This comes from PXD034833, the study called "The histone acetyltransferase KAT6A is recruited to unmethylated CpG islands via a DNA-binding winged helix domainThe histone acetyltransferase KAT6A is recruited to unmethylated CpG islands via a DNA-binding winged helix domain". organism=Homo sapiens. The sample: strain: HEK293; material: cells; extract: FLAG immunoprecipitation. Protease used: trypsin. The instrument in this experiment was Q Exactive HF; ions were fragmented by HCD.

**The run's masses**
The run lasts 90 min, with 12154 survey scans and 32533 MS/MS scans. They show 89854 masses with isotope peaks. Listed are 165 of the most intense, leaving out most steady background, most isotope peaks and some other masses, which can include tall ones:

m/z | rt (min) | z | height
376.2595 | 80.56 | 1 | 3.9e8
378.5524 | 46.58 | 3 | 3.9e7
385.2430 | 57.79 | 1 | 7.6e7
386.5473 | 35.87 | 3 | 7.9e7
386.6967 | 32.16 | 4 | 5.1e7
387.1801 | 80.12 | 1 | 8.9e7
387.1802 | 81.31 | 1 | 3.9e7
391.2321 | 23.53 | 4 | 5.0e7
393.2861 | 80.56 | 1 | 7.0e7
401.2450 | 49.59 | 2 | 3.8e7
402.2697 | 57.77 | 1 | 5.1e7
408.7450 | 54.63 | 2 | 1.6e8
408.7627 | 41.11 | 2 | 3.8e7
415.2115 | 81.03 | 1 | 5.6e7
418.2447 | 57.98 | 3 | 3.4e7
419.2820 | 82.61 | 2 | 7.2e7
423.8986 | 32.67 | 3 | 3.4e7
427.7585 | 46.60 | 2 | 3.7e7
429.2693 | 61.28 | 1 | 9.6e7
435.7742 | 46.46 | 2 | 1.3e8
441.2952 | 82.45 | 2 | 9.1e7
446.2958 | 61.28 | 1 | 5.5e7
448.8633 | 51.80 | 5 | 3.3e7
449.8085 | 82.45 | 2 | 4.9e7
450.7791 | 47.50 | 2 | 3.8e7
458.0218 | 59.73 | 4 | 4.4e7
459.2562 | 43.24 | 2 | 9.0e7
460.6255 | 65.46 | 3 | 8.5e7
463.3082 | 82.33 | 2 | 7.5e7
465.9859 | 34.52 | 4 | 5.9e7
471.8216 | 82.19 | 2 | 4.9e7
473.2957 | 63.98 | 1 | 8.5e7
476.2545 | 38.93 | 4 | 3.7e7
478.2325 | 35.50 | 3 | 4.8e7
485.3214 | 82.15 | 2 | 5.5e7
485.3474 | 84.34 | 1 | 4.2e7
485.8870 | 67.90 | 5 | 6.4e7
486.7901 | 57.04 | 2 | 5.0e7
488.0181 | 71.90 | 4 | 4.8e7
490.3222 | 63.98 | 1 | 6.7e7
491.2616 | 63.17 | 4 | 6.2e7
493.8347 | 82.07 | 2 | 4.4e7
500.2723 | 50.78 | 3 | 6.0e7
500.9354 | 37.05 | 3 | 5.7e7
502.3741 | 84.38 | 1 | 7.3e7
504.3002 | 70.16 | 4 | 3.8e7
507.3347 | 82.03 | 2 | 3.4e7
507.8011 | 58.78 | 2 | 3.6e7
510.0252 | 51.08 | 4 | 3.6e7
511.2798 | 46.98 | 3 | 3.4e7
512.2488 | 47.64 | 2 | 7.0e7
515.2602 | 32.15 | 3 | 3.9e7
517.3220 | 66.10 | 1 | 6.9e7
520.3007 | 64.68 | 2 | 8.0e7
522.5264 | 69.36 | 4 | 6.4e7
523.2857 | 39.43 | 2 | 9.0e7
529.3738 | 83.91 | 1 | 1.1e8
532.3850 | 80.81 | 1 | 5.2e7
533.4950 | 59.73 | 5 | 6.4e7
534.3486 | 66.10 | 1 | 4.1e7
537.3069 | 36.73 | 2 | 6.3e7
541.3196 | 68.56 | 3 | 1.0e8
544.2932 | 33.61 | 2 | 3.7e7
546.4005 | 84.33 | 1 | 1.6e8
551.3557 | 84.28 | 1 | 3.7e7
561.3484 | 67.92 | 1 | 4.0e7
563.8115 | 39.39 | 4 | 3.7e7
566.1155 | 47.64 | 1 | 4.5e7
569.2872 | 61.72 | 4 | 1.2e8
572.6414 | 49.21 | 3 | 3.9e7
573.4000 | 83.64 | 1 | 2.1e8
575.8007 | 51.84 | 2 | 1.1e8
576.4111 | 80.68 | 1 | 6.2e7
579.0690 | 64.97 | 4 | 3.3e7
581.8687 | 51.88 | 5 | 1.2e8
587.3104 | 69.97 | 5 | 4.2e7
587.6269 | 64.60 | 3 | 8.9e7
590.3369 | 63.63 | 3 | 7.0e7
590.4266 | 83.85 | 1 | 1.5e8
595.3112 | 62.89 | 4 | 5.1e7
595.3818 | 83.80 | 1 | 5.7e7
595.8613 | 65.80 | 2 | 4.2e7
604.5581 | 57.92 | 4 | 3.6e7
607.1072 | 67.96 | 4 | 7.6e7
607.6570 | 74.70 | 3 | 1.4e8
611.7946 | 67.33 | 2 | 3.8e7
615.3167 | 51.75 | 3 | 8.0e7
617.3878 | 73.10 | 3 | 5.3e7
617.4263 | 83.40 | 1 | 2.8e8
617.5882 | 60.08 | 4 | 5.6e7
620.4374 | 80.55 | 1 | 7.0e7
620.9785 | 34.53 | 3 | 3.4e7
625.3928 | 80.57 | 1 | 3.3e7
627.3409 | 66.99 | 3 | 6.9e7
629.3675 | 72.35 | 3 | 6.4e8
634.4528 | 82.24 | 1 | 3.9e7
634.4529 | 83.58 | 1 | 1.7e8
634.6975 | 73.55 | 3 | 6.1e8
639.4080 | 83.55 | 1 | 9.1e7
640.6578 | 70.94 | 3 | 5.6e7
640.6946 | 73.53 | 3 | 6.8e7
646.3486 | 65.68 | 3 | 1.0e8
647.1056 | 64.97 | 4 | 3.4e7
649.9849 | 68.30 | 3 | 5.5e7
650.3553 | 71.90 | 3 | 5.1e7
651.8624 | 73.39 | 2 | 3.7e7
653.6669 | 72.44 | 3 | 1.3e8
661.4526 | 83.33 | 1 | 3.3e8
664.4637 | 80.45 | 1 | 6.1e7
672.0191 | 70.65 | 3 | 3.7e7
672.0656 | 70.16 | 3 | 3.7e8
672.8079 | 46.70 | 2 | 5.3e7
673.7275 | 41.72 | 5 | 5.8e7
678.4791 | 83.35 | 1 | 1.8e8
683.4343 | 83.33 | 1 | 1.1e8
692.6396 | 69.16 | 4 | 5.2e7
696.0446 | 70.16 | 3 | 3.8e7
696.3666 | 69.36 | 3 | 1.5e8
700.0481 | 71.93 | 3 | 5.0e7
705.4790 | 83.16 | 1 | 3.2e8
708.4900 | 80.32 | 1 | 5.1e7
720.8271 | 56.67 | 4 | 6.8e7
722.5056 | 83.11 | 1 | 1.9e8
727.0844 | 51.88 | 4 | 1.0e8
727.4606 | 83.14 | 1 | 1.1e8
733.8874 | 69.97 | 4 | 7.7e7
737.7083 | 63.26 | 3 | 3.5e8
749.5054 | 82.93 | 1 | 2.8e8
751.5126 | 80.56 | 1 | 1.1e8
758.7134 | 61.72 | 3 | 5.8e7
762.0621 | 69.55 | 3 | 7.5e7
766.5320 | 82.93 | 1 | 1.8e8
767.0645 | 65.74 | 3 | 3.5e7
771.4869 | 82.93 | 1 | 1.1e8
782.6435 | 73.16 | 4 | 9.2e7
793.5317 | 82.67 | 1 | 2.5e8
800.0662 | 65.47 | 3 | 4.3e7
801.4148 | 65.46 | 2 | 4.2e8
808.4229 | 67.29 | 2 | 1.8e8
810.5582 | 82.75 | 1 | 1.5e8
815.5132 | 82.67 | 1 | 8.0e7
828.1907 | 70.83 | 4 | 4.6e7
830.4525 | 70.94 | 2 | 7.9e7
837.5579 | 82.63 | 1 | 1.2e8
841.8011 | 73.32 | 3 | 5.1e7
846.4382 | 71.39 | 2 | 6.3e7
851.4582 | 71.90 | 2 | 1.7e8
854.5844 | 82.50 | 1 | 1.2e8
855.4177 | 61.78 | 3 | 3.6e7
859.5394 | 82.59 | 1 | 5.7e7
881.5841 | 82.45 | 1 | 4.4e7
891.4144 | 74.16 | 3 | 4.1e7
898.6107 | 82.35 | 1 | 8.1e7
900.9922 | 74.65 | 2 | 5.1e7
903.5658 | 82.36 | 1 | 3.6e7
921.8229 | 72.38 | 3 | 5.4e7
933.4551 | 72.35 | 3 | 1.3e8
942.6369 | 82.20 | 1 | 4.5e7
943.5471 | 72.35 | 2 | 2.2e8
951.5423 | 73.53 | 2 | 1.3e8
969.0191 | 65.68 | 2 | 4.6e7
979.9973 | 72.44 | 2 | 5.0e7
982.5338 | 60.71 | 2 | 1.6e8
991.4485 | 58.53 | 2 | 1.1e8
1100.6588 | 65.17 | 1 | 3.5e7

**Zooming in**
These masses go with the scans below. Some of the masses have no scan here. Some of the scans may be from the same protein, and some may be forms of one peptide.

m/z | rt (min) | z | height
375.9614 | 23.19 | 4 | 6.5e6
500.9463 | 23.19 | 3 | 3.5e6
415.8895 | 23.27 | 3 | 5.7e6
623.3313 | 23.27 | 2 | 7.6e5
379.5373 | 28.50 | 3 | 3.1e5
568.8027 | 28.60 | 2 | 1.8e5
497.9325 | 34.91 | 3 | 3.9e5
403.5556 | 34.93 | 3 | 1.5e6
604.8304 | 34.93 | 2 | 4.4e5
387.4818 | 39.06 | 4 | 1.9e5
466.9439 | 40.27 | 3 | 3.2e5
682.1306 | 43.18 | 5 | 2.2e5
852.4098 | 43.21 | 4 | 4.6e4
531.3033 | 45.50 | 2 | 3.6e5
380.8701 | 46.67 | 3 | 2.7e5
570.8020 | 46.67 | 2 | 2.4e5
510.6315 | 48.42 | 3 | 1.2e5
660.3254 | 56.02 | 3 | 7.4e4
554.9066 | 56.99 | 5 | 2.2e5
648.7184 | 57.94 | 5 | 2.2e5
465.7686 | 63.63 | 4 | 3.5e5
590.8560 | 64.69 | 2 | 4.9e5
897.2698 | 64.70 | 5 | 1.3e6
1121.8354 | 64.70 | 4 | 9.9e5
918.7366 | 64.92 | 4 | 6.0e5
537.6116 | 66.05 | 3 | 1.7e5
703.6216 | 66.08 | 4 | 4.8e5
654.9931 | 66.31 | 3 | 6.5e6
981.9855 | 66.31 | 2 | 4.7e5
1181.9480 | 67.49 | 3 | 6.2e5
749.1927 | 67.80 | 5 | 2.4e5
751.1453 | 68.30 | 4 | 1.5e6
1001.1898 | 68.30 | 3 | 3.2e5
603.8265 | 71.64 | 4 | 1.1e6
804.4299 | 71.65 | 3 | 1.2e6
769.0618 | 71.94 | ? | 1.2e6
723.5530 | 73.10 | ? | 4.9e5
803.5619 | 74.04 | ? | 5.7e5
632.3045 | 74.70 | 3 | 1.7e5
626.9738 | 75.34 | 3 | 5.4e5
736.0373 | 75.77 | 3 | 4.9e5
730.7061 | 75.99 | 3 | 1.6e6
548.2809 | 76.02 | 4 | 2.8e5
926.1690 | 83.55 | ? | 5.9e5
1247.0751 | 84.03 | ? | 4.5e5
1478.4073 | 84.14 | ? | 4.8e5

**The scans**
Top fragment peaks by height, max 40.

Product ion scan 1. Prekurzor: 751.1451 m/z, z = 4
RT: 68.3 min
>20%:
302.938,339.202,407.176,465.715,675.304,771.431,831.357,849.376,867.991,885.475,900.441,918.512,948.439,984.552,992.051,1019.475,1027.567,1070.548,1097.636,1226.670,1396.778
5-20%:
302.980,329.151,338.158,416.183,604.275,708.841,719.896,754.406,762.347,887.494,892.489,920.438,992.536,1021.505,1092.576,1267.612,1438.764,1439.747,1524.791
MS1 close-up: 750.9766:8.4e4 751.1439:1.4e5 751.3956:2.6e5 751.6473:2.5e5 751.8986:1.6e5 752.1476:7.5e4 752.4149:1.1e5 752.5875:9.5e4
Identified fragments: 771.431 y7, 885.475 y8 +N, 984.552 y9 +V, 1097.636 y10 +I, 1226.670 y11 +E, 1396.778 y13 +GL, 867.991 y16²⁺ +PLQ, 918.512 y17²⁺ +T, 992.051 y18²⁺ +F, 1027.567 y19²⁺ +A, 604.275 b6, 675.304 b7 +A, 338.158 b7²⁺, 762.347 b8 +S, 849.376 b9 +S, 948.439 b10 +V, 1019.475 b11 +A, 1267.612 b13 +FT, 754.406 y7-NH3, 329.151 b7-H2O²⁺, 831.357 b9-H2O, 416.183 b9-H2O²⁺, 465.715 b10-H2O²⁺, 920.438 a10, 339.202 internal-PLQ
ID: DRSSGTASSVAFTPLQGLEIVNPQAAEKK
Match probability: 99%
Source protein: U4/U6 small nuclear ribonucleoprotein Prp31 (PRPF31, Q8WWY3)

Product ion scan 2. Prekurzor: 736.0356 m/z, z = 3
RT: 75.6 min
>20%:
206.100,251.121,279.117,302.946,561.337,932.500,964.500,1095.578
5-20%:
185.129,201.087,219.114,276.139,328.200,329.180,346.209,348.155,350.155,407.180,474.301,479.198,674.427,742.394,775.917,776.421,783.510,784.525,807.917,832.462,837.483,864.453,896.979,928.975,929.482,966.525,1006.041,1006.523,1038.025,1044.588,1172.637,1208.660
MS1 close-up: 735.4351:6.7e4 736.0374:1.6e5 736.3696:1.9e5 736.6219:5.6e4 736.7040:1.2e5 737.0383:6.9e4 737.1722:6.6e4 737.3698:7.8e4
Identified fragments: 346.209 y3 +QAK, 474.301 y4 +K, 561.337 y5 +S, 674.427 y6 +I, 837.483 y7 +Y, 966.525 y8 +E, 1095.578 y9 +E, 1208.660 y10 +I, 742.394 y12²⁺ +M(ox)K, 807.917 y13²⁺ +M, 864.453 y14²⁺ +I, 928.975 y15²⁺ +E, 964.500 y16²⁺ +A, 1038.025 y17²⁺ +F, 279.117 b2 +MF, 350.155 b3 +A, 479.198 b4 +E, 328.200 y3-H2O, 329.180 y3-NH3, 775.917 y13-CH4SO²⁺, 832.462 y14-CH4SO²⁺, 896.979 y15-CH4SO²⁺, 932.500 y16-CH4SO²⁺, 1006.041 y17-CH4SO²⁺, 251.121 a2, 201.087 internal-AE, 219.114 internal-FA, 276.139 internal-M(ox)K, 348.155 internal-FAE, 407.180 internal-MM(ox)K, 776.421 y13-CH4SO²⁺+i, 929.482 y15²⁺+i
ID: MFAEIMM(ox)KIEEYISKQAK
Match probability: 85%
Lower-ranked matches: MFAEIM(ox)MKIEEYISKQAK (confidence 15%)
Too few site-determining ions to place the modification firmly.
Source protein: U4/U6 small nuclear ribonucleoprotein Prp31 (PRPF31, Q8WWY3)

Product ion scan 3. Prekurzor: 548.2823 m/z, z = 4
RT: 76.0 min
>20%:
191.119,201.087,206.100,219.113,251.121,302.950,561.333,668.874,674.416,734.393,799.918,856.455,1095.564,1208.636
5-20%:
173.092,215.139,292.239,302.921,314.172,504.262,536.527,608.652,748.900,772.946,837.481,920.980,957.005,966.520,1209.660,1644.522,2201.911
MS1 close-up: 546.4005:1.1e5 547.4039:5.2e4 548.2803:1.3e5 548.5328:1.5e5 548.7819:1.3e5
Against scan 2, the neutral mass is about 15.98 Da lighter. Shared peaks include that scan's y5, y6, y7, y8, y9 and y10. Shifted by that mass, divided by the ion's charge: scan 2's y12²⁺ to 734.393, y13²⁺ to 799.918, y14²⁺ to 856.455, y15²⁺ to 920.980.
Identified fragments: 561.333 y5, 674.416 y6 +I, 837.481 y7 +Y, 966.520 y8 +E, 1095.564 y9 +E, 1208.636 y10 +I, 668.874 y11²⁺ +K, 734.393 y12²⁺ +M, 799.918 y13²⁺ +M, 856.455 y14²⁺ +I, 920.980 y15²⁺ +E, 251.121 a2, 173.092 internal-AE-CO, 191.119 internal-FA-CO, 201.087 internal-AE, 219.113 internal-FA, 314.172 internal-AEI, 504.262 internal-IMMK
ID: MFAEIMMKIEEYISKQAK
Match probability: 99%
Source protein: U4/U6 small nuclear ribonucleoprotein Prp31 (PRPF31, Q8WWY3)

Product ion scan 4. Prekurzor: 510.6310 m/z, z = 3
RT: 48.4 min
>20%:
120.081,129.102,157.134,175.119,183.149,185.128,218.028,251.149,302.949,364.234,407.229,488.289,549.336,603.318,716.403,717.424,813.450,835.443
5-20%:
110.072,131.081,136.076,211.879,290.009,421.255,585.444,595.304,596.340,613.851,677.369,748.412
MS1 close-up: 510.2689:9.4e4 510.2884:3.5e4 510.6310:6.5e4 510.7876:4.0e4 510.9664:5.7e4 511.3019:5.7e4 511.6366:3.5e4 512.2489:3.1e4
Identified fragments: 488.289 y4, 603.318 y5 +D, 716.403 y6 +L, 813.450 y7 +P, 407.229 y7²⁺, 596.340 y11²⁺, 549.336 b5, 717.424 b7 +PA, 129.102 y1-H2O
ID: (pyro)-QVKPLPAPLDGQRK
Match probability: 90%
Source protein: U4/U6 small nuclear ribonucleoprotein Prp31 (PRPF31, Q8WWY3)

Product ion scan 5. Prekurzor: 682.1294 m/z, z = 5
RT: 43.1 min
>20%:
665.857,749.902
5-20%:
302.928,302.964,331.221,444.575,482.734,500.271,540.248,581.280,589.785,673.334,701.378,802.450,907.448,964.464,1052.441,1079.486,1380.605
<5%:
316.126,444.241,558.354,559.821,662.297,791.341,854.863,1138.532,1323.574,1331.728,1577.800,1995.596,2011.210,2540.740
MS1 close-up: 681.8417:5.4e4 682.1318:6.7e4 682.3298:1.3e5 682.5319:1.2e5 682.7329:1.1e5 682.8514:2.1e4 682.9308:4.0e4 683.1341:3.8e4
Identified fragments: 802.450 y7, 559.821 y10²⁺ +STK, 665.857 y12²⁺ +PD, 444.241 y12³⁺, 701.378 y13²⁺ +A, 749.902 y14²⁺ +P, 500.271 y14³⁺, 1323.574 b12, 662.297 b12²⁺, 1380.605 b13 +G, 791.341 b15²⁺ +NS, 316.126 internal-GNSG, 444.575 y12³⁺+i
ID: SLADYRTEDSNAGNSGGNVPAPDSTKGSLKQNR
Match probability: 90%
Source protein: Golgin subfamily A member 3 (GOLGA3, Q08378)

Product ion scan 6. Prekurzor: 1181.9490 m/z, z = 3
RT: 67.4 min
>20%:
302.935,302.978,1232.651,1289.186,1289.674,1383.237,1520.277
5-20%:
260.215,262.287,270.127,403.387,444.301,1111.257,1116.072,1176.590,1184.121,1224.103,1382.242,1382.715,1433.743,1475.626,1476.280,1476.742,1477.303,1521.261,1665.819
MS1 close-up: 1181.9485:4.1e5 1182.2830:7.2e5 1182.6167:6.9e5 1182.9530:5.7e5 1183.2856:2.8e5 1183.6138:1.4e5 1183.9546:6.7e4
Identified fragments: 444.301 y3 +LRR, 1184.121 y20²⁺, 1232.651 y21²⁺ +P, 1289.186 y22²⁺ +L, 1382.242 y24²⁺ +SV, 1476.280 y26²⁺ +ST
ID: TLSGFSSTSVLPHTGYIYHSDIVQSLPPDLRR
Match probability: 60%
Source protein: U4/U6 small nuclear ribonucleoprotein Prp31 (PRPF31, Q8WWY3), if the peptide is right

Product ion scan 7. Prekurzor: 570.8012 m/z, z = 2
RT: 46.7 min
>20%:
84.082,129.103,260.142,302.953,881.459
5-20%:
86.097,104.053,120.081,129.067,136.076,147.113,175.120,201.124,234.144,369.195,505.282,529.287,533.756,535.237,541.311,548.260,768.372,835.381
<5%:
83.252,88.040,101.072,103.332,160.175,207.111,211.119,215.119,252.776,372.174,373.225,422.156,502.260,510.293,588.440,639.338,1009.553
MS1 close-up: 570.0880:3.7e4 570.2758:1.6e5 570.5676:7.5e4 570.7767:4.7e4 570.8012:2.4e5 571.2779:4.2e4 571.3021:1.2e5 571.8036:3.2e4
Identified fragments: 147.113 y1 +K, 234.144 y2 +S, 510.293 y4 +YI, 639.338 y5 +E, 768.372 y6 +E, 881.459 y7 +I, 1009.553 y8 +K, 505.282 y8²⁺, 260.142 b2 +MK, 373.225 b3 +I, 502.260 b4 +E, 129.103 y1-H2O, 372.174 internal-IEE, 422.156 internal-EEY, 535.237 internal-IEEY, 84.082 K-NH3 immonium, 86.097 L/I immonium, 104.053 M immonium, 136.076 Y immonium
ID: MKIEEYISK
Match probability: 99%
Source protein: U4/U6 small nuclear ribonucleoprotein Prp31 (PRPF31, Q8WWY3)

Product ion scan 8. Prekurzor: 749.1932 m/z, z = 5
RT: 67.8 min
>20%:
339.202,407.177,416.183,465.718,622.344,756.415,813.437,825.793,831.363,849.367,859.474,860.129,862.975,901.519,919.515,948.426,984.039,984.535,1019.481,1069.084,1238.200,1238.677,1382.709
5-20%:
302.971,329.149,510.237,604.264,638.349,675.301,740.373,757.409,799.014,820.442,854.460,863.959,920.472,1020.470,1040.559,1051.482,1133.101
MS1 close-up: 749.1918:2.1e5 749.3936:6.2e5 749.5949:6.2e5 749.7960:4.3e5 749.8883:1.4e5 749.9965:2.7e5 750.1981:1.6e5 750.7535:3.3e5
Compared with scan 1, the neutral mass is about 740.38 Da heavier. Recurring here: scan 1's b6, b7, b9, b10 and b11. Shifted by that mass, divided by the ion's charge: that scan's y16²⁺ to 1238.200 (y23²⁺ here).
Identified fragments: 339.202 y9³⁺, 756.415 y14²⁺, 813.437 y15²⁺ +N, 862.975 y16²⁺ +V, 919.515 y17²⁺ +I, 984.039 y18²⁺ +E, 1040.559 y19²⁺ +L, 1069.084 y20²⁺ +G, 1133.101 y21²⁺ +Q, 1238.200 y23²⁺ +PL, 825.793 y23³⁺, 859.474 y24³⁺ +T, 604.264 b6, 675.301 b7 +A, 849.367 b9 +SS, 948.426 b10 +V, 1019.481 b11 +A, 510.237 b11²⁺, 854.460 y16-NH3²⁺, 329.149 b7-H2O²⁺, 831.363 b9-H2O, 416.183 b9-H2O²⁺, 465.718 b10-H2O²⁺, 638.349 internal-PLQGLE, 984.535 y18²⁺+i
ID: DRSSGTASSVAFTPLQGLEIVNPQAAEKKVAEANQK
Match probability: 90%
Source protein: U4/U6 small nuclear ribonucleoprotein Prp31 (PRPF31, Q8WWY3)

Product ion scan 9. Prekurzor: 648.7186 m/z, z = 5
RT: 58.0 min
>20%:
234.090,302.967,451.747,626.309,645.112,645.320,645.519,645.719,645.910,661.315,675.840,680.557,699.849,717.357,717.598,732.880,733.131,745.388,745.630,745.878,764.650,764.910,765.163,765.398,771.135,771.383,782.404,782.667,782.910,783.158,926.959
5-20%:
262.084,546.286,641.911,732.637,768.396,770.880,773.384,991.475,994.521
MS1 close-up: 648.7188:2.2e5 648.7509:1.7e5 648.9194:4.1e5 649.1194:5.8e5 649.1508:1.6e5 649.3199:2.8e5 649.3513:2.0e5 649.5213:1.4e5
Identified fragments: 546.286 y4, 661.315 y5 +D, 451.747 y7²⁺ +LK, 626.309 y10²⁺ +GYE, 675.840 y11²⁺ +V, 768.396 y13²⁺ +GK, 926.959 y16²⁺ +STE, 991.475 y17²⁺ +E, 262.084 b2 +C(cam)T, 771.383 y6-H2O, 234.090 a2, 645.112 prec-H2O⁵⁺, 645.320 prec-NH3⁵⁺, 645.519 prec-NH3⁵⁺+i, 645.719 prec-NH3⁵⁺+2i
ID: C(cam)TLAARVDSFHESTEGKVGYELKDEIER
Match probability: 90%
Source protein: U4/U6 small nuclear ribonucleoprotein Prp31 (PRPF31, Q8WWY3)

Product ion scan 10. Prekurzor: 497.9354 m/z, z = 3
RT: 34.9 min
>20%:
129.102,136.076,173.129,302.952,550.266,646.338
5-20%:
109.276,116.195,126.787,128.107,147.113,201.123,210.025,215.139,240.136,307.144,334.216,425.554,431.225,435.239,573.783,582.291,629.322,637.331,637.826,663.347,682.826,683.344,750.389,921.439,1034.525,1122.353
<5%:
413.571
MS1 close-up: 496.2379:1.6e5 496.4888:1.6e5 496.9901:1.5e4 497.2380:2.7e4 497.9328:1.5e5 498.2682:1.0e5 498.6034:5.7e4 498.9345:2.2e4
Identified fragments: 147.113 y1 +K, 307.144 y2 +C(cam), 435.239 y3 +K, 550.266 y4 +D, 663.347 y5 +L, 750.389 y6 +S, 921.439 y8 +GN, 1034.525 y9 +L, 582.291 y10²⁺ +E, 646.338 y11²⁺ +K, 431.225 y11³⁺, 201.123 b2 +TV, 129.102 y1-H2O, 573.783 y10-NH3²⁺, 637.331 y11-H2O²⁺, 637.826 y11-NH3²⁺, 173.129 a2
ID: TVKELGNSLDKC(cam)K
Match probability: 90%
Source protein: U4/U6 small nuclear ribonucleoprotein Prp31 (PRPF31, Q8WWY3)

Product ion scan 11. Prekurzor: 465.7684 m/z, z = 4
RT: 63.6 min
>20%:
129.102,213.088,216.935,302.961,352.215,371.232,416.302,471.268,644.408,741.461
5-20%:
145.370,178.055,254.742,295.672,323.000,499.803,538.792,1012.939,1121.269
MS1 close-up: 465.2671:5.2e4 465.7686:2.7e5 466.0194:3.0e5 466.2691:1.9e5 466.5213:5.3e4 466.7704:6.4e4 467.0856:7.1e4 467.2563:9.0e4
Identified fragments: 416.302 y3 +LKR, 644.408 y5 +DL, 741.461 y6 +P, 371.232 y6²⁺, 499.803 y9²⁺ +SGL, 471.268 b4
ID: AKRDFLMSGLPDLLKR
Match probability: 90%
Source protein: ATPase family AAA domain-containing protein 5 (ATAD5, Q96QE3)

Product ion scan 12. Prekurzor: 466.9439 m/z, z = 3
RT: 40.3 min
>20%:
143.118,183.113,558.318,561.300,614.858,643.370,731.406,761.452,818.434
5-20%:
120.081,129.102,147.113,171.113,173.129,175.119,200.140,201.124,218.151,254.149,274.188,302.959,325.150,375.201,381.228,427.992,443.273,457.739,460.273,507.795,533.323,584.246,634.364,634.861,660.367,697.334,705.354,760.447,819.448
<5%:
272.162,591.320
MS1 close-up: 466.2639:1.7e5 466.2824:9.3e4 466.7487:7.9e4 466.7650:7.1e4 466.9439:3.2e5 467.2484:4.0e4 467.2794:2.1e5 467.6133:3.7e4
Identified fragments: 175.119 y1 +R, 443.273 y7²⁺, 507.795 y8²⁺ +E, 558.318 y9²⁺ +T, 614.858 y10²⁺ +L, 643.370 y11²⁺ +G, 171.113 b2 +LG, 634.364 y11-H2O²⁺, 634.861 y11-NH3²⁺, 143.118 a2, 254.149 internal-GLT-H2O, 272.162 internal-GLT
ID: LGLTEIRKQANR
Match probability: 99%
Source protein: U4/U6 small nuclear ribonucleoprotein Prp31 (PRPF31, Q8WWY3)

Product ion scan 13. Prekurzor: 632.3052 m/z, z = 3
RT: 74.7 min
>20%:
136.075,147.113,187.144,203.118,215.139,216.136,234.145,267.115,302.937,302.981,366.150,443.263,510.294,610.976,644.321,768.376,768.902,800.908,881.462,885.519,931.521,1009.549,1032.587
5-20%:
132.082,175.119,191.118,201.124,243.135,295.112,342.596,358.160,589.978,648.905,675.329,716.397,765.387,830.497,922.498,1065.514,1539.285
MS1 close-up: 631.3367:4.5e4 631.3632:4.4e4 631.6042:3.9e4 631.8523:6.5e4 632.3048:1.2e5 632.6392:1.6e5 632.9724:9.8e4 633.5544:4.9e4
Compared with scan 7, this peptide measures about 754.31 Da heavier. Recurring here: scan 7's y1, y2, y4, y6, y7 and y8.
Identified fragments: 147.113 y1 +K, 234.145 y2 +S, 510.294 y4 +YI, 768.376 y6 +EE, 881.462 y7 +I, 1009.549 y8 +K, 644.321 y10²⁺ +MM(ox), 765.387 y12²⁺ +EI, 800.908 y13²⁺ +A, 295.112 b2 +M(ox)F, 366.150 b3 +A, 216.136 y2-H2O, 768.902 y13-CH4SO²⁺, 267.115 a2, 610.976 prec-CH4SO³⁺, 136.075 Y immonium
ID: M(ox)FAEIMM(ox)KIEEYISK
Match probability: 55%
Lower-ranked matches: M(ox)FAEIM(ox)MKIEEYISK (confidence 45%)
Too few site-determining ions to place the modification firmly.
Source protein: U4/U6 small nuclear ribonucleoprotein Prp31 (PRPF31, Q8WWY3)

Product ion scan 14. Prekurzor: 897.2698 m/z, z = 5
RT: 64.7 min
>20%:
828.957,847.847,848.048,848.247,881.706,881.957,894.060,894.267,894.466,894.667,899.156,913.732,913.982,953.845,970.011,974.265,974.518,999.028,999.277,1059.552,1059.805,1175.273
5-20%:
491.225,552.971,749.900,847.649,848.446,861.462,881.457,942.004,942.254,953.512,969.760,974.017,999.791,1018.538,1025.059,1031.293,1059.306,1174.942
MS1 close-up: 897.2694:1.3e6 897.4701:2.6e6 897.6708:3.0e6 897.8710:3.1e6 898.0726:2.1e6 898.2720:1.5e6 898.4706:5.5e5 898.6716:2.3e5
Identified fragments: 828.957 y16²⁺, 552.971 y16³⁺, 1025.059 y19²⁺ +TYK, 861.462 y24³⁺, 899.156 y25³⁺ +L, 953.512 y26³⁺ +Y, 1174.942 y32³⁺, 847.649 y38⁵⁺, 491.225 b4, 847.847 y38⁵⁺+i, 848.048 y38⁵⁺+2i, 848.247 y38⁵⁺+3i, 953.845 y26³⁺+i, 1175.273 y32³⁺+i
ID: TFNQVEIKPEMIGHYLGEFSITYKPVKHGRPGIGATHSSR
Match probability: 60%
Source protein: Small ribosomal subunit protein uS19 (RPS15, P62841), if the peptide is right

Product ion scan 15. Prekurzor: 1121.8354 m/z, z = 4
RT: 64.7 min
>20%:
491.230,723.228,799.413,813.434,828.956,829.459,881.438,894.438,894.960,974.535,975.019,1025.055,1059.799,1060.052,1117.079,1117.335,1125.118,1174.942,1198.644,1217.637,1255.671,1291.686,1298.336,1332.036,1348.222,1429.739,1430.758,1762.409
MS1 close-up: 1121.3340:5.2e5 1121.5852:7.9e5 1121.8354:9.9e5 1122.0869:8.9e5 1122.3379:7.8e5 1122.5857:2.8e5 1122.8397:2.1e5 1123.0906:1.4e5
Identified fragments: 828.956 y16²⁺, 974.535 y18²⁺ +YK, 1025.055 y19²⁺ +T, 1125.118 y21²⁺ +SI, 1198.644 y22²⁺ +F, 1291.686 y24²⁺ +GE, 1348.222 y25²⁺ +L, 1429.739 y26²⁺ +Y, 1174.942 y32³⁺, 1217.637 y33³⁺ +K, 1298.336 y35³⁺ +EI, 491.230 b4, 1430.758 b12, 894.438 b15²⁺ +GHY, 1117.079 prec-NH3⁴⁺, 829.459 y16²⁺+i, 1117.335 prec-NH3⁴⁺+i
ID: TFNQVEIKPEMIGHYLGEFSITYKPVKHGRPGIGATHSSR with an M+2 precursor
Match probability: 90%
Source protein: Small ribosomal subunit protein uS19 (RPS15, P62841)

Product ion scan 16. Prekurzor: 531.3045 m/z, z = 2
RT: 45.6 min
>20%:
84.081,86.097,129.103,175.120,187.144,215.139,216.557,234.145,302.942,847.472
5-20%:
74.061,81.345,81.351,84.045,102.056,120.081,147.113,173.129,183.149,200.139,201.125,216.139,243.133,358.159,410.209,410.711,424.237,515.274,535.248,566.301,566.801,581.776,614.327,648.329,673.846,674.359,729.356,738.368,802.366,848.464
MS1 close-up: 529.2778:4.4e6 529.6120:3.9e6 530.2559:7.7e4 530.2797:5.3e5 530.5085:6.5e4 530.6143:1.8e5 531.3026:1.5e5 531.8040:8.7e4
Identified fragments: 147.113 y1 +K, 234.145 y2 +S, 535.248 y4 +WD, 648.329 y5 +L, 847.472 y7 +AK, 424.237 y7²⁺, 215.139 b2 +TI, 129.103 y1-H2O, 74.061 a1, 187.144 a2, 200.139 internal-AK, 84.081 K-NH3 immonium, 86.097 L/I immonium
ID: TIAKLWDSK
Match probability: 99%
Source protein: U4/U6 small nuclear ribonucleoprotein Prp31 (PRPF31, Q8WWY3)

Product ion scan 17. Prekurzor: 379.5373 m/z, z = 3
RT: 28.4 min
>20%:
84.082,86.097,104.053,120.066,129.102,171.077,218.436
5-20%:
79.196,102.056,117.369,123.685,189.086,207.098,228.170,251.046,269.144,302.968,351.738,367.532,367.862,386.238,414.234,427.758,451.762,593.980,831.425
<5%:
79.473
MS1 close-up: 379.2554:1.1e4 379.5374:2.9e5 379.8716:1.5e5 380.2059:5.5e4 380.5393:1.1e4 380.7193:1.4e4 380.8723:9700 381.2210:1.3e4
Identified fragments: 120.066 y1 +T, 207.098 y2 +S, 228.170 b2 +VK, 414.234 b4 +GE, 102.056 y1-H2O, 189.086 y2-H2O, 386.238 a4, 84.082 K-NH3 immonium, 86.097 L/I immonium, 104.053 M immonium
ID: VKGEKSGLMST
Match probability: 90%
Source protein: U4/U6 small nuclear ribonucleoprotein Prp31 (PRPF31, Q8WWY3)

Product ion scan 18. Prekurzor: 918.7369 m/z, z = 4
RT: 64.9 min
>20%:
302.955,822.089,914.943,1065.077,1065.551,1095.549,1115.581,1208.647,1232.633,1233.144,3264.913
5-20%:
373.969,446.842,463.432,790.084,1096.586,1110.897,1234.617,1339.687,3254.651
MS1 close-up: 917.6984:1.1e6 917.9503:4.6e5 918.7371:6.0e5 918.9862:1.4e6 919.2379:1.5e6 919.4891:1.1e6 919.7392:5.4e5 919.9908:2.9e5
Identified fragments: 1115.581 y19²⁺, 1232.633 y21²⁺ +PH, 822.089 y21³⁺, 1095.549 b11, 1208.647 b12 +L, 1233.144 y21²⁺+i
ID: KTLSGFSSTSVLPHTGYIYHSDIVQSLPPDLRR
Match probability: 60%
Source protein: U4/U6 small nuclear ribonucleoprotein Prp31 (PRPF31, Q8WWY3), if the peptide is right

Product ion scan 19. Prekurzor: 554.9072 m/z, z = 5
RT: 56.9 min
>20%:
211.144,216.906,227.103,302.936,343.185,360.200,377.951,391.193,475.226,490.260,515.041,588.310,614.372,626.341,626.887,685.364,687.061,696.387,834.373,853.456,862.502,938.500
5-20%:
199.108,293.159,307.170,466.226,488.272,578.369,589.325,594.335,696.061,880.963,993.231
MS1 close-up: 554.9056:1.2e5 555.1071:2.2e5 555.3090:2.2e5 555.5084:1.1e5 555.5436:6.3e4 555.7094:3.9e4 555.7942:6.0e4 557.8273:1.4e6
Identified fragments: 360.200 y3 +GQR, 475.226 y4 +D, 588.310 y5 +L, 685.364 y6 +P, 343.185 y6²⁺, 853.456 y8 +PA, 391.193 b3 +FDK, 834.373 b6 +WQE, 466.226 b7²⁺ +P, 696.061 b18³⁺, 199.108 internal-EP-CO, 211.144 internal-PL, 227.103 internal-EP
ID: FDKWQEPPPVKQVKPLPAPLDGQR
Match probability: 90%
Source protein: U4/U6 small nuclear ribonucleoprotein Prp31 (PRPF31, Q8WWY3)

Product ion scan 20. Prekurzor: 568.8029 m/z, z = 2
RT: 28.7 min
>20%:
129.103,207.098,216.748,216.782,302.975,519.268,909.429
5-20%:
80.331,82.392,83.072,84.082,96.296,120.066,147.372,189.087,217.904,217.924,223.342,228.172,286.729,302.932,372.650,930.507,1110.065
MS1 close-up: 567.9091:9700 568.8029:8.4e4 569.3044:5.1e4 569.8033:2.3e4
The same neutral mass as scan 17, in a different charge state and at about the same time. Shared peaks include that scan's b2, y1 and y2.
Identified fragments: 120.066 y1 +T, 207.098 y2 +S, 909.429 y9, 519.268 y10²⁺ +K, 228.172 b2 +VK, 930.507 b9, 189.087 y2-H2O, 84.082 K-NH3 immonium
ID: VKGEKSGLMST
Match probability: 90%
Source protein: U4/U6 small nuclear ribonucleoprotein Prp31 (PRPF31, Q8WWY3)

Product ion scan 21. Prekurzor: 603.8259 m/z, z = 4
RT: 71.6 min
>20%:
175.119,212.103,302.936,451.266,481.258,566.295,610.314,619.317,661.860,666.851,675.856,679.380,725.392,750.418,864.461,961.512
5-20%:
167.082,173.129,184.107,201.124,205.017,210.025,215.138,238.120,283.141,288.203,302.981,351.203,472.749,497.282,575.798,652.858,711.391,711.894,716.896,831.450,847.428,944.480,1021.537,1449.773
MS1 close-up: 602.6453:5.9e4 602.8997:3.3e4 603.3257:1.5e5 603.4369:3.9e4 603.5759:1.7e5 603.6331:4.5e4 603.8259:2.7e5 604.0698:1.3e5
Identified fragments: 175.119 y1 +R, 288.203 y2 +I, 451.266 y3 +Y, 566.295 y4 +D, 679.380 y5 +L, 750.418 y6 +A, 864.461 y7 +N, 961.512 y8 +P, 481.258 y8²⁺, 1021.537 b8, 575.798 b9²⁺ +E, 619.317 b10²⁺ +S, 675.856 b11²⁺ +L, 1449.773 b12 +V, 725.392 b12²⁺, 847.428 y7-NH3, 944.480 y8-NH3, 472.749 y8-NH3²⁺, 610.314 b10-H2O²⁺, 666.851 b11-H2O²⁺, 351.203 a3, 173.129 internal-SL-CO, 184.107 internal-PN-CO, 201.124 internal-SL, 212.103 internal-PN, 283.141 internal-PNA
ID: YSKRFPELESLVPNALDYIR with an M+2 precursor
Match probability: 99%
Source protein: U4/U6 small nuclear ribonucleoprotein Prp31 (PRPF31, Q8WWY3)

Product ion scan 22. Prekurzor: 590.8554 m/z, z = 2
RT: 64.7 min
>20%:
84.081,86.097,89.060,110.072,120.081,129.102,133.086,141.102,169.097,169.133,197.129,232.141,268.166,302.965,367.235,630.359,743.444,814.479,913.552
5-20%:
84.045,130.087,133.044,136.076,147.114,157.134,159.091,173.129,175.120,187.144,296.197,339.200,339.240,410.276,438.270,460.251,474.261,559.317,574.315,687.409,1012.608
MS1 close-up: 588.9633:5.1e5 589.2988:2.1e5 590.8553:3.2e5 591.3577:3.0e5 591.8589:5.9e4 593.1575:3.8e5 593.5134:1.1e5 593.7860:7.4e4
Identified fragments: 175.120 y1 +R, 232.141 y2 +G, 460.251 y4 +LD, 559.317 y5 +V, 630.359 y6 +A, 743.444 y7 +I, 814.479 y8 +A, 913.552 y9 +V, 1012.608 y10 +V, 169.097 b2 +AP, 268.166 b3 +V, 367.235 b4 +V, 438.270 b5 +A, 141.102 a2, 339.240 a4, 410.276 a5, 169.133 internal-PV-CO, 197.129 internal-PV, 296.197 internal-PVV, 86.097 L/I immonium
ID: APVVAIAVLDGR
Match probability: 99%
Source protein: Lethal(2) giant larvae protein homolog 1 (LLGL1, Q15334)

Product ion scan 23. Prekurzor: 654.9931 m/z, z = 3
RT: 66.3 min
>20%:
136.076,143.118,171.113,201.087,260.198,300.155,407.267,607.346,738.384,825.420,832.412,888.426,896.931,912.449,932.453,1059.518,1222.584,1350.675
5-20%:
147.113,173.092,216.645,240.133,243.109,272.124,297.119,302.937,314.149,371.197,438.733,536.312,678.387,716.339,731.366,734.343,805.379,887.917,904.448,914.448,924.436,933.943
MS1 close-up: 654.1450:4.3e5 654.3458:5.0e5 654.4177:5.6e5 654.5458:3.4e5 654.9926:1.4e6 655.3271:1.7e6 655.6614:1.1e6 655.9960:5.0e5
Identified fragments: 147.113 y1 +K, 260.198 y2 +L, 407.267 y3 +F, 536.312 y4 +E, 607.346 y5 +A, 738.384 y6 +M, 825.420 y7 +S, 912.449 y8 +S, 1059.518 y9 +F, 1222.584 y10 +Y, 1350.675 y11 +K, 832.412 y14²⁺ +ANQ, 896.931 y15²⁺ +E, 932.453 y16²⁺ +A, 171.113 b2 +VA, 300.155 b3 +E, 371.197 b4 +A, 904.448 b8, 731.366 y12-NH3²⁺, 887.917 y15-H2O²⁺, 888.426 y15-NH3²⁺, 143.118 a2, 173.092 internal-AE-CO, 201.087 internal-AE, 243.109 internal-NQ, 272.124 internal-AEA, 314.149 internal-ANQ, 136.076 Y immonium
ID: VAEANQKYFSSMAEFLK
Match probability: 99%
Source protein: U4/U6 small nuclear ribonucleoprotein Prp31 (PRPF31, Q8WWY3)

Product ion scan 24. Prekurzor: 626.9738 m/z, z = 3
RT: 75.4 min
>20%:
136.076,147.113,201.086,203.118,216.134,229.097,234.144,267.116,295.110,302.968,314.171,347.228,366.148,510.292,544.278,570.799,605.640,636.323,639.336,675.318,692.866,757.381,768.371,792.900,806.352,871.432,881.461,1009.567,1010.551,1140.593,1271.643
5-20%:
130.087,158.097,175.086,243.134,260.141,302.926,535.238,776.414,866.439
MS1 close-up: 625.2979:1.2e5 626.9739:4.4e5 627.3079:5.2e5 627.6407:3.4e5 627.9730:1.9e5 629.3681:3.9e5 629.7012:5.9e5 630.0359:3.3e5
Compared with scan 2, this peptide measures about 327.19 Da lighter. Moved by the same mass: scan 2's y4 to 147.113 (y1 here), y5 to 234.144 (y2 here), y7 to 510.292 (y4 here), y8 to 639.336 (y5 here), y10 to 881.461 (y7 here).
Identified fragments: 147.113 y1 +K, 234.144 y2 +S, 347.228 y3 +I, 510.292 y4 +Y, 639.336 y5 +E, 768.371 y6 +E, 881.461 y7 +I, 1009.567 y8 +K, 1140.593 y9 +M, 570.799 y9²⁺, 1271.643 y10 +M, 636.323 y10²⁺, 692.866 y11²⁺ +I, 757.381 y12²⁺ +E, 792.900 y13²⁺ +A, 866.439 y14²⁺ +F, 295.110 b2 +M(ox)F, 366.148 b3 +A, 130.087 y1-NH3, 216.134 y2-H2O, 544.278 b5-CH4SO, 675.318 b6-CH4SO, 806.352 b7-CH4SO, 267.116 a2, 605.640 prec-CH4SO³⁺, 201.086 internal-AE, 243.134 internal-EI, 260.141 internal-MK, 314.171 internal-AEI, 535.238 internal-IEEY, 136.076 Y immonium
ID: M(ox)FAEIMMKIEEYISK
Match probability: 99%
Source protein: U4/U6 small nuclear ribonucleoprotein Prp31 (PRPF31, Q8WWY3)

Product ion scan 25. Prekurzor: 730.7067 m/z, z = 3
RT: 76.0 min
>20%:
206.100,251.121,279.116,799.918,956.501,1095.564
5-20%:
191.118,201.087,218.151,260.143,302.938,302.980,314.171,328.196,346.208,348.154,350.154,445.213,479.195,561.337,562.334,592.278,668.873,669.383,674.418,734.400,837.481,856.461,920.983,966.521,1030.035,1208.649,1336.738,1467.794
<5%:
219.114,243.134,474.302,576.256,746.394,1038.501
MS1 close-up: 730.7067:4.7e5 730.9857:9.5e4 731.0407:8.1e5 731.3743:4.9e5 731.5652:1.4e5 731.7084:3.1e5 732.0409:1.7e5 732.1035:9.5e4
Same neutral mass as scan 3, at another charge and at about the same time. Shared peaks include that scan's y8, y9, y10, y11²⁺, y12²⁺, y13²⁺, y14²⁺ and y15²⁺.
Identified fragments: 218.151 y2 +AK, 346.208 y3 +Q, 474.302 y4 +K, 561.337 y5 +S, 674.418 y6 +I, 837.481 y7 +Y, 966.521 y8 +E, 1095.564 y9 +E, 1208.649 y10 +I, 1336.738 y11 +K, 668.873 y11²⁺, 1467.794 y12 +M, 734.400 y12²⁺, 799.918 y13²⁺ +M, 856.461 y14²⁺ +I, 920.983 y15²⁺ +E, 956.501 y16²⁺ +A, 1030.035 y17²⁺ +F, 279.116 b2 +MF, 350.154 b3 +A, 479.195 b4 +E, 592.278 b5 +I, 328.196 y3-H2O, 251.121 a2, 191.118 internal-FA-CO, 201.087 internal-AE, 219.114 internal-FA, 243.134 internal-EI, 260.143 internal-MK, 314.171 internal-AEI, 348.154 internal-FAE, 445.213 internal-AEIM
ID: MFAEIMMKIEEYISKQAK
Match probability: 99%
Source protein: U4/U6 small nuclear ribonucleoprotein Prp31 (PRPF31, Q8WWY3)

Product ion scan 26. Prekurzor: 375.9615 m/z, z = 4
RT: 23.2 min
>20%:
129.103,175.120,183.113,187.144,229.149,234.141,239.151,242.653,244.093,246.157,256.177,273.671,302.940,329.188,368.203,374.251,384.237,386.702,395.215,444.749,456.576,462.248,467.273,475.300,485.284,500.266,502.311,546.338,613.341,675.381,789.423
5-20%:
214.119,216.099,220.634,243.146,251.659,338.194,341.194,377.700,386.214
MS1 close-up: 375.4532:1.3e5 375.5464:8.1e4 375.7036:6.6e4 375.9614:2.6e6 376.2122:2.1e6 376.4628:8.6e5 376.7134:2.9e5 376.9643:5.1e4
Identified fragments: 175.120 y1 +R, 246.157 y2 +A, 374.251 y3 +K, 475.300 y4 +T, 546.338 y5 +A, 273.671 y5²⁺, 675.381 y6 +E, 338.194 y6²⁺, 789.423 y7 +N, 395.215 y7²⁺, 444.749 y8²⁺ +V, 256.177 b2 +VR, 384.237 b3 +Q, 485.284 b4 +T, 243.146 b4²⁺, 613.341 b5 +Q, 229.149 y4-H2O²⁺, 329.188 y6-H2O²⁺, 386.214 y7-H2O²⁺, 386.702 y7-NH3²⁺, 500.266 y9-NH3²⁺, 239.151 b2-NH3, 467.273 b4-H2O, 234.141 b4-H2O²⁺, 214.119 internal-VN, 216.099 internal-NE-CO, 244.093 internal-NE
ID: VRQTQVNEATKAR
Match probability: 99%
Source protein: U4/U6 small nuclear ribonucleoprotein Prp31 (PRPF31, Q8WWY3)

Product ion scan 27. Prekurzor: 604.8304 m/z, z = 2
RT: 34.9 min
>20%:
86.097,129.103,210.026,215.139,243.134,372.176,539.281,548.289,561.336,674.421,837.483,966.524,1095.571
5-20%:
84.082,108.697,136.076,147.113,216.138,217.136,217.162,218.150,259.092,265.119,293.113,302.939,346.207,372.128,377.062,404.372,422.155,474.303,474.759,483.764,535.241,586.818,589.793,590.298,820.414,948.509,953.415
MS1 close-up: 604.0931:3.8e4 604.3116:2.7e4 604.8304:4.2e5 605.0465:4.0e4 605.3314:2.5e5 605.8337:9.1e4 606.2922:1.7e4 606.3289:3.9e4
Compared with scan 25, the neutral mass is about 981.45 Da lighter. Shared peaks include scan 25's y2, y3, y4, y5, y6, y7, y8 and y9.
Identified fragments: 147.113 y1 +K, 218.150 y2 +A, 346.207 y3 +Q, 474.303 y4 +K, 561.336 y5 +S, 674.421 y6 +I, 837.483 y7 +Y, 966.524 y8 +E, 483.764 y8²⁺, 1095.571 y9 +E, 548.289 y9²⁺, 243.134 b2 +IE, 372.176 b3 +E, 535.241 b4 +Y, 129.103 y1-H2O, 948.509 y8-H2O, 474.759 y8-H2O²⁺, 539.281 y9-H2O²⁺, 215.139 a2, 259.092 internal-EE, 265.119 internal-EY-CO, 293.113 internal-EY, 422.155 internal-EEY, 84.082 K-NH3 immonium, 86.097 L/I immonium, 136.076 Y immonium
ID: IEEYISKQAK
Match probability: 99%
Source protein: U4/U6 small nuclear ribonucleoprotein Prp31 (PRPF31, Q8WWY3)

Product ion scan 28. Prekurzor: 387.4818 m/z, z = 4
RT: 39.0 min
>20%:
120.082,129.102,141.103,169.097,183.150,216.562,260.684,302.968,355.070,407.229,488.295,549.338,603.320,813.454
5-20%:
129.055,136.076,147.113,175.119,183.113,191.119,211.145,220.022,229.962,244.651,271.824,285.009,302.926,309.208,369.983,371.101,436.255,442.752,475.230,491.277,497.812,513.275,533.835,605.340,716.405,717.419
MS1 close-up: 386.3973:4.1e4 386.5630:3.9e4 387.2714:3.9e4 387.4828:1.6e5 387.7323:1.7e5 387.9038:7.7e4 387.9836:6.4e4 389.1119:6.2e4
Compared with scan 4, this peptide measures about 17.03 Da heavier. Shared peaks include that scan's y4, y5, y6, y7 and y7²⁺.
Identified fragments: 147.113 y1 +K, 488.295 y4 +GQR, 244.651 y4²⁺, 603.320 y5 +D, 716.405 y6 +L, 813.454 y7 +P, 407.229 y7²⁺, 271.824 y7³⁺, 442.752 y8²⁺ +A, 491.277 y9²⁺ +P, 129.102 y1-H2O, 436.255 b4-NH3, 549.338 b5-NH3
ID: QVKPLPAPLDGQRK
Match probability: 99%
Source protein: U4/U6 small nuclear ribonucleoprotein Prp31 (PRPF31, Q8WWY3)

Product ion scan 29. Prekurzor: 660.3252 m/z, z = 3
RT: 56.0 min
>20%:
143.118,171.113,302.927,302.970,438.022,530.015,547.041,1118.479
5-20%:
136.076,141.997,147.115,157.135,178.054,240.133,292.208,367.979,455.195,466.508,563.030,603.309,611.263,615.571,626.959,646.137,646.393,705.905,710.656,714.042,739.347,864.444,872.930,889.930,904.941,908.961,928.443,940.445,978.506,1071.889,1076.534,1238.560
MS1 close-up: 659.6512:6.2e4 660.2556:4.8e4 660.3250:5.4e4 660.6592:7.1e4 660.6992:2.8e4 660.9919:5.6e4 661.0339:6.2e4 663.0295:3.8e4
Against scan 23, the neutral mass is about 16.00 Da heavier. The peaks in common include that scan's b2 and y1. Shifted by that mass, divided by the ion's charge: that scan's y8 to 928.443, y10 to 1238.560, y15²⁺ to 904.941, y16²⁺ to 940.445.
Identified fragments: 147.115 y1 +K, 928.443 y8, 1238.560 y10 +YF, 904.941 y15²⁺, 940.445 y16²⁺ +A, 171.113 b2 +VA, 864.444 y8-CH4SO, 739.347 y12-NH3²⁺, 872.930 y15-CH4SO²⁺, 143.118 a2, 136.076 Y immonium
ID: VAEANQKYFSSM(ox)AEFLK
Match probability: 90%
Source protein: U4/U6 small nuclear ribonucleoprotein Prp31 (PRPF31, Q8WWY3)

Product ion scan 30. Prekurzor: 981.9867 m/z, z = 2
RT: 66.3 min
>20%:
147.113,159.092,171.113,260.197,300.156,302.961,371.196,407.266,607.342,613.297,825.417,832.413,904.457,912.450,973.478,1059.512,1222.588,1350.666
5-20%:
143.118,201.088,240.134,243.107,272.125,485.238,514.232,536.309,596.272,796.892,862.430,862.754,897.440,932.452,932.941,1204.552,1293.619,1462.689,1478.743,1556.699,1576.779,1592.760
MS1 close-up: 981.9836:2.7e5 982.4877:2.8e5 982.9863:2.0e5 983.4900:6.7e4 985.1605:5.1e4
Same neutral mass as scan 23, at another charge and at about the same time. Recurring here: scan 23's y5, y7, y8, y9, y10, y11, y14²⁺ and y16²⁺.
Identified fragments: 147.113 y1 +K, 260.197 y2 +L, 407.266 y3 +F, 536.309 y4 +E, 607.342 y5 +A, 825.417 y7 +SM, 912.450 y8 +S, 1059.512 y9 +F, 1222.588 y10 +Y, 1350.666 y11 +K, 1478.743 y12 +Q, 1592.760 y13 +N, 796.892 y13²⁺, 832.413 y14²⁺ +A, 932.452 y16²⁺ +AE, 171.113 b2 +VA, 300.156 b3 +E, 371.196 b4 +A, 485.238 b5 +N, 613.297 b6 +Q, 904.457 b8 +KY, 1556.699 b14, 1204.552 y10-H2O, 596.272 b6-NH3, 143.118 a2, 973.478 prec-NH3²⁺, 201.088 internal-AE, 243.107 internal-NQ, 272.125 internal-AEA
ID: VAEANQKYFSSMAEFLK
Match probability: 99%
Source protein: U4/U6 small nuclear ribonucleoprotein Prp31 (PRPF31, Q8WWY3)

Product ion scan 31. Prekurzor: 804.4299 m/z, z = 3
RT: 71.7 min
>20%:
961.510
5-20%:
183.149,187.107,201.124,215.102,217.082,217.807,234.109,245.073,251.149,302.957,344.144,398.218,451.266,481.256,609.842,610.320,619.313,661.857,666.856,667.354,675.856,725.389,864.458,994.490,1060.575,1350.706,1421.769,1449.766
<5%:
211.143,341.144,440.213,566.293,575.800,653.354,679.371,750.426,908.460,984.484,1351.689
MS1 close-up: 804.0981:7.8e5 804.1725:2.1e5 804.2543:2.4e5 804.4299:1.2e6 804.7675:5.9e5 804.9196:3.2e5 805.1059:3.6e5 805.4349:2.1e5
Identified fragments: 451.266 y3 +YIR, 566.293 y4 +D, 679.371 y5 +L, 864.458 y7 +NA, 961.510 y8 +P, 481.256 y8²⁺, 1060.575 y9 +V, 908.460 b7, 575.800 b9²⁺ +LE, 619.313 b10²⁺ +S, 1350.706 b11 +L, 675.856 b11²⁺, 1449.766 b12 +V, 725.389 b12²⁺, 666.856 b11-H2O²⁺, 1421.769 a12, 201.124 internal-SL, 217.082 internal-ES, 667.354 b11-H2O²⁺+i
ID: YSKRFPELESLVPNALDYIR with an M+1 precursor
Match probability: 99%
Source protein: U4/U6 small nuclear ribonucleoprotein Prp31 (PRPF31, Q8WWY3)

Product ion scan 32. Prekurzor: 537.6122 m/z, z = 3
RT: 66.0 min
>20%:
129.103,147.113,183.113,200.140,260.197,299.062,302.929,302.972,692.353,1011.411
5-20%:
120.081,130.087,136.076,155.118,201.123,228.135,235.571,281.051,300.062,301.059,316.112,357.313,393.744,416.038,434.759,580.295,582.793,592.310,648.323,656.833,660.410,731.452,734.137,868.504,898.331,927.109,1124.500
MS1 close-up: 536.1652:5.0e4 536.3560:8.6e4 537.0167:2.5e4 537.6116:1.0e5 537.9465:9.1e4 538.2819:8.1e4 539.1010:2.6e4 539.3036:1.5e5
Identified fragments: 147.113 y1 +K, 260.197 y2 +I, 660.410 y6, 731.452 y7 +A, 868.504 y8 +H, 434.759 y8²⁺, 592.310 y11²⁺ +DEA, 656.833 y12²⁺ +E, 692.353 y13²⁺ +A, 228.135 b2 +NL, 129.103 y1-H2O, 130.087 y1-NH3, 648.323 y12-NH3²⁺, 200.140 a2, 316.112 internal-AED
ID: NLAEDEAHACAILIK
Match probability: 99%
Source protein: Lethal(2) giant larvae protein homolog 1 (LLGL1, Q15334)

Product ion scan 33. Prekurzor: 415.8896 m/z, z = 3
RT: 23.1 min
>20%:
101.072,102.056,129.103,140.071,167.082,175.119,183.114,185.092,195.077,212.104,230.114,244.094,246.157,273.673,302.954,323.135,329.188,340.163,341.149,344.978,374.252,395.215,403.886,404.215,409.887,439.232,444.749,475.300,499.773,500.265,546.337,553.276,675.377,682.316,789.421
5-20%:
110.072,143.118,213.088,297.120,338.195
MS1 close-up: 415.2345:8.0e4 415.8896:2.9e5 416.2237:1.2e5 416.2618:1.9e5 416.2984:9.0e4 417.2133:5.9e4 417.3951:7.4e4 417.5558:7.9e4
Against scan 26, the neutral mass is about 255.17 Da lighter. Recurring here: that scan's y4, y5, y5²⁺, y6, y6²⁺, y7, y7²⁺ and y8²⁺. Shifted by that mass: scan 26's b4 to 230.114 (b2 here).
Identified fragments: 175.119 y1 +R, 246.157 y2 +A, 374.252 y3 +K, 475.300 y4 +T, 546.337 y5 +A, 273.673 y5²⁺, 675.377 y6 +E, 338.195 y6²⁺, 789.421 y7 +N, 395.215 y7²⁺, 444.749 y8²⁺ +V, 230.114 b2 +QT, 329.188 y6-H2O²⁺, 499.773 y9-H2O²⁺, 500.265 y9-NH3²⁺, 212.104 b2-H2O, 213.088 b2-NH3, 340.163 b3-H2O, 341.149 b3-NH3, 439.232 b4-H2O, 553.276 b5-H2O, 682.316 b6-H2O, 101.072 a1, 409.887 prec-H2O³⁺, 244.094 internal-NE, 102.056 E immonium
ID: QTQVNEATKAR
Match probability: 99%
Source protein: U4/U6 small nuclear ribonucleoprotein Prp31 (PRPF31, Q8WWY3)

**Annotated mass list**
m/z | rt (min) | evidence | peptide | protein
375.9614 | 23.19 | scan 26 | VRQTQVNEATKAR | PRPF31
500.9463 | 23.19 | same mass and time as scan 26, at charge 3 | VRQTQVNEATKAR | PRPF31
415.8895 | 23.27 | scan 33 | QTQVNEATKAR | PRPF31
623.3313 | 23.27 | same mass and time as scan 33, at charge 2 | QTQVNEATKAR | PRPF31
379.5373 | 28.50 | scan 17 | VKGEKSGLMST | PRPF31
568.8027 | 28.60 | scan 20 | VKGEKSGLMST | PRPF31
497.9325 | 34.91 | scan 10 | TVKELGNSLDKC(cam)K | PRPF31
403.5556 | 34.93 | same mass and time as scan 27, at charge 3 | IEEYISKQAK | PRPF31
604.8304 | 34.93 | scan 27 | IEEYISKQAK | PRPF31
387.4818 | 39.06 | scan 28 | QVKPLPAPLDGQRK | PRPF31
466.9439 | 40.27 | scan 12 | LGLTEIRKQANR | PRPF31
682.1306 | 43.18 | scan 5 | SLADYRTEDSNAGNSGGNVPAPDSTKGSLKQNR | GOLGA3
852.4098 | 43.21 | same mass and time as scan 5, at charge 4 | SLADYRTEDSNAGNSGGNVPAPDSTKGSLKQNR | GOLGA3
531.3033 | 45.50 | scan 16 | TIAKLWDSK | PRPF31
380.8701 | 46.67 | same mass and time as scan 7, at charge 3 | MKIEEYISK | PRPF31
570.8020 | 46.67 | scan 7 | MKIEEYISK | PRPF31
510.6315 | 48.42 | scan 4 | (pyro)-QVKPLPAPLDGQRK | PRPF31
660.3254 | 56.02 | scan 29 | VAEANQKYFSSM(ox)AEFLK | PRPF31
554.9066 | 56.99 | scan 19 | FDKWQEPPPVKQVKPLPAPLDGQR | PRPF31
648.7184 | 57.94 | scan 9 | C(cam)TLAARVDSFHESTEGKVGYELKDEIER | PRPF31
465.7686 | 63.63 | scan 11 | AKRDFLMSGLPDLLKR | ATAD5
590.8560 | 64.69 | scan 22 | APVVAIAVLDGR | LLGL1
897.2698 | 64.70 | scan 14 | TFNQVEIKPEMIGHYLGEFSITYKPVKHGRPGIGATHSSR (uncertain) | RPS15, if the peptide is right
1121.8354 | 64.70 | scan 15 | TFNQVEIKPEMIGHYLGEFSITYKPVKHGRPGIGATHSSR with an M+2 precursor | RPS15
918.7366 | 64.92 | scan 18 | KTLSGFSSTSVLPHTGYIYHSDIVQSLPPDLRR (uncertain) | PRPF31, if the peptide is right
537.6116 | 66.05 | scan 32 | NLAEDEAHACAILIK | LLGL1
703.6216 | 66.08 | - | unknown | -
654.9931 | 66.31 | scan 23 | VAEANQKYFSSMAEFLK | PRPF31
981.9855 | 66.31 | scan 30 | VAEANQKYFSSMAEFLK | PRPF31
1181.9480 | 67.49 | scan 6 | TLSGFSSTSVLPHTGYIYHSDIVQSLPPDLRR (uncertain) | PRPF31, if the peptide is right
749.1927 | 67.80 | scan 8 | DRSSGTASSVAFTPLQGLEIVNPQAAEKKVAEANQK | PRPF31
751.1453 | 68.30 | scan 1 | DRSSGTASSVAFTPLQGLEIVNPQAAEKK | PRPF31
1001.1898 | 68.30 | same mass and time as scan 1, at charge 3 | DRSSGTASSVAFTPLQGLEIVNPQAAEKK | PRPF31
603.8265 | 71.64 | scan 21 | YSKRFPELESLVPNALDYIR with an M+2 precursor | PRPF31
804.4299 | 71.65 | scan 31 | YSKRFPELESLVPNALDYIR with an M+1 precursor | PRPF31
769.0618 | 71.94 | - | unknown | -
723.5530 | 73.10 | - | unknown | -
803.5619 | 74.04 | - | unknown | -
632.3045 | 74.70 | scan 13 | M(ox)FAEIMM(ox)KIEEYISK (site uncertain) | PRPF31
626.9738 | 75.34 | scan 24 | M(ox)FAEIMMKIEEYISK | PRPF31
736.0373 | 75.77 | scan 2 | MFAEIMM(ox)KIEEYISKQAK (site uncertain) | PRPF31
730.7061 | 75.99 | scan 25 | MFAEIMMKIEEYISKQAK | PRPF31
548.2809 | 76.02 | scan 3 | MFAEIMMKIEEYISKQAK | PRPF31
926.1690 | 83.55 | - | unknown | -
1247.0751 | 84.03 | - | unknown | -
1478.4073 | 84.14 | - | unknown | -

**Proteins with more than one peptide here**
- Scans 1, 2, 3, 4, 7, 8, 9, 10, 12, 13, 16, 17, 19, 20, 21, 23, 24, 25, 26, 27, 28, 29, 30, 31 and 33: 17 peptides of U4/U6 small nuclear ribonucleoprotein Prp31 (PRPF31, Q8WWY3). These scans cover residues 50-76, 118-150, 299-326, 328-352, 366-377, 407-419 and 443-499 of its 499 residues. Scans 6 and 18 may belong here too.
- Scans 22 and 32: 2 peptides of Lethal(2) giant larvae protein homolog 1 (LLGL1, Q15334). These scans cover residues 788-799 and 1050-1064 of its 1064 residues.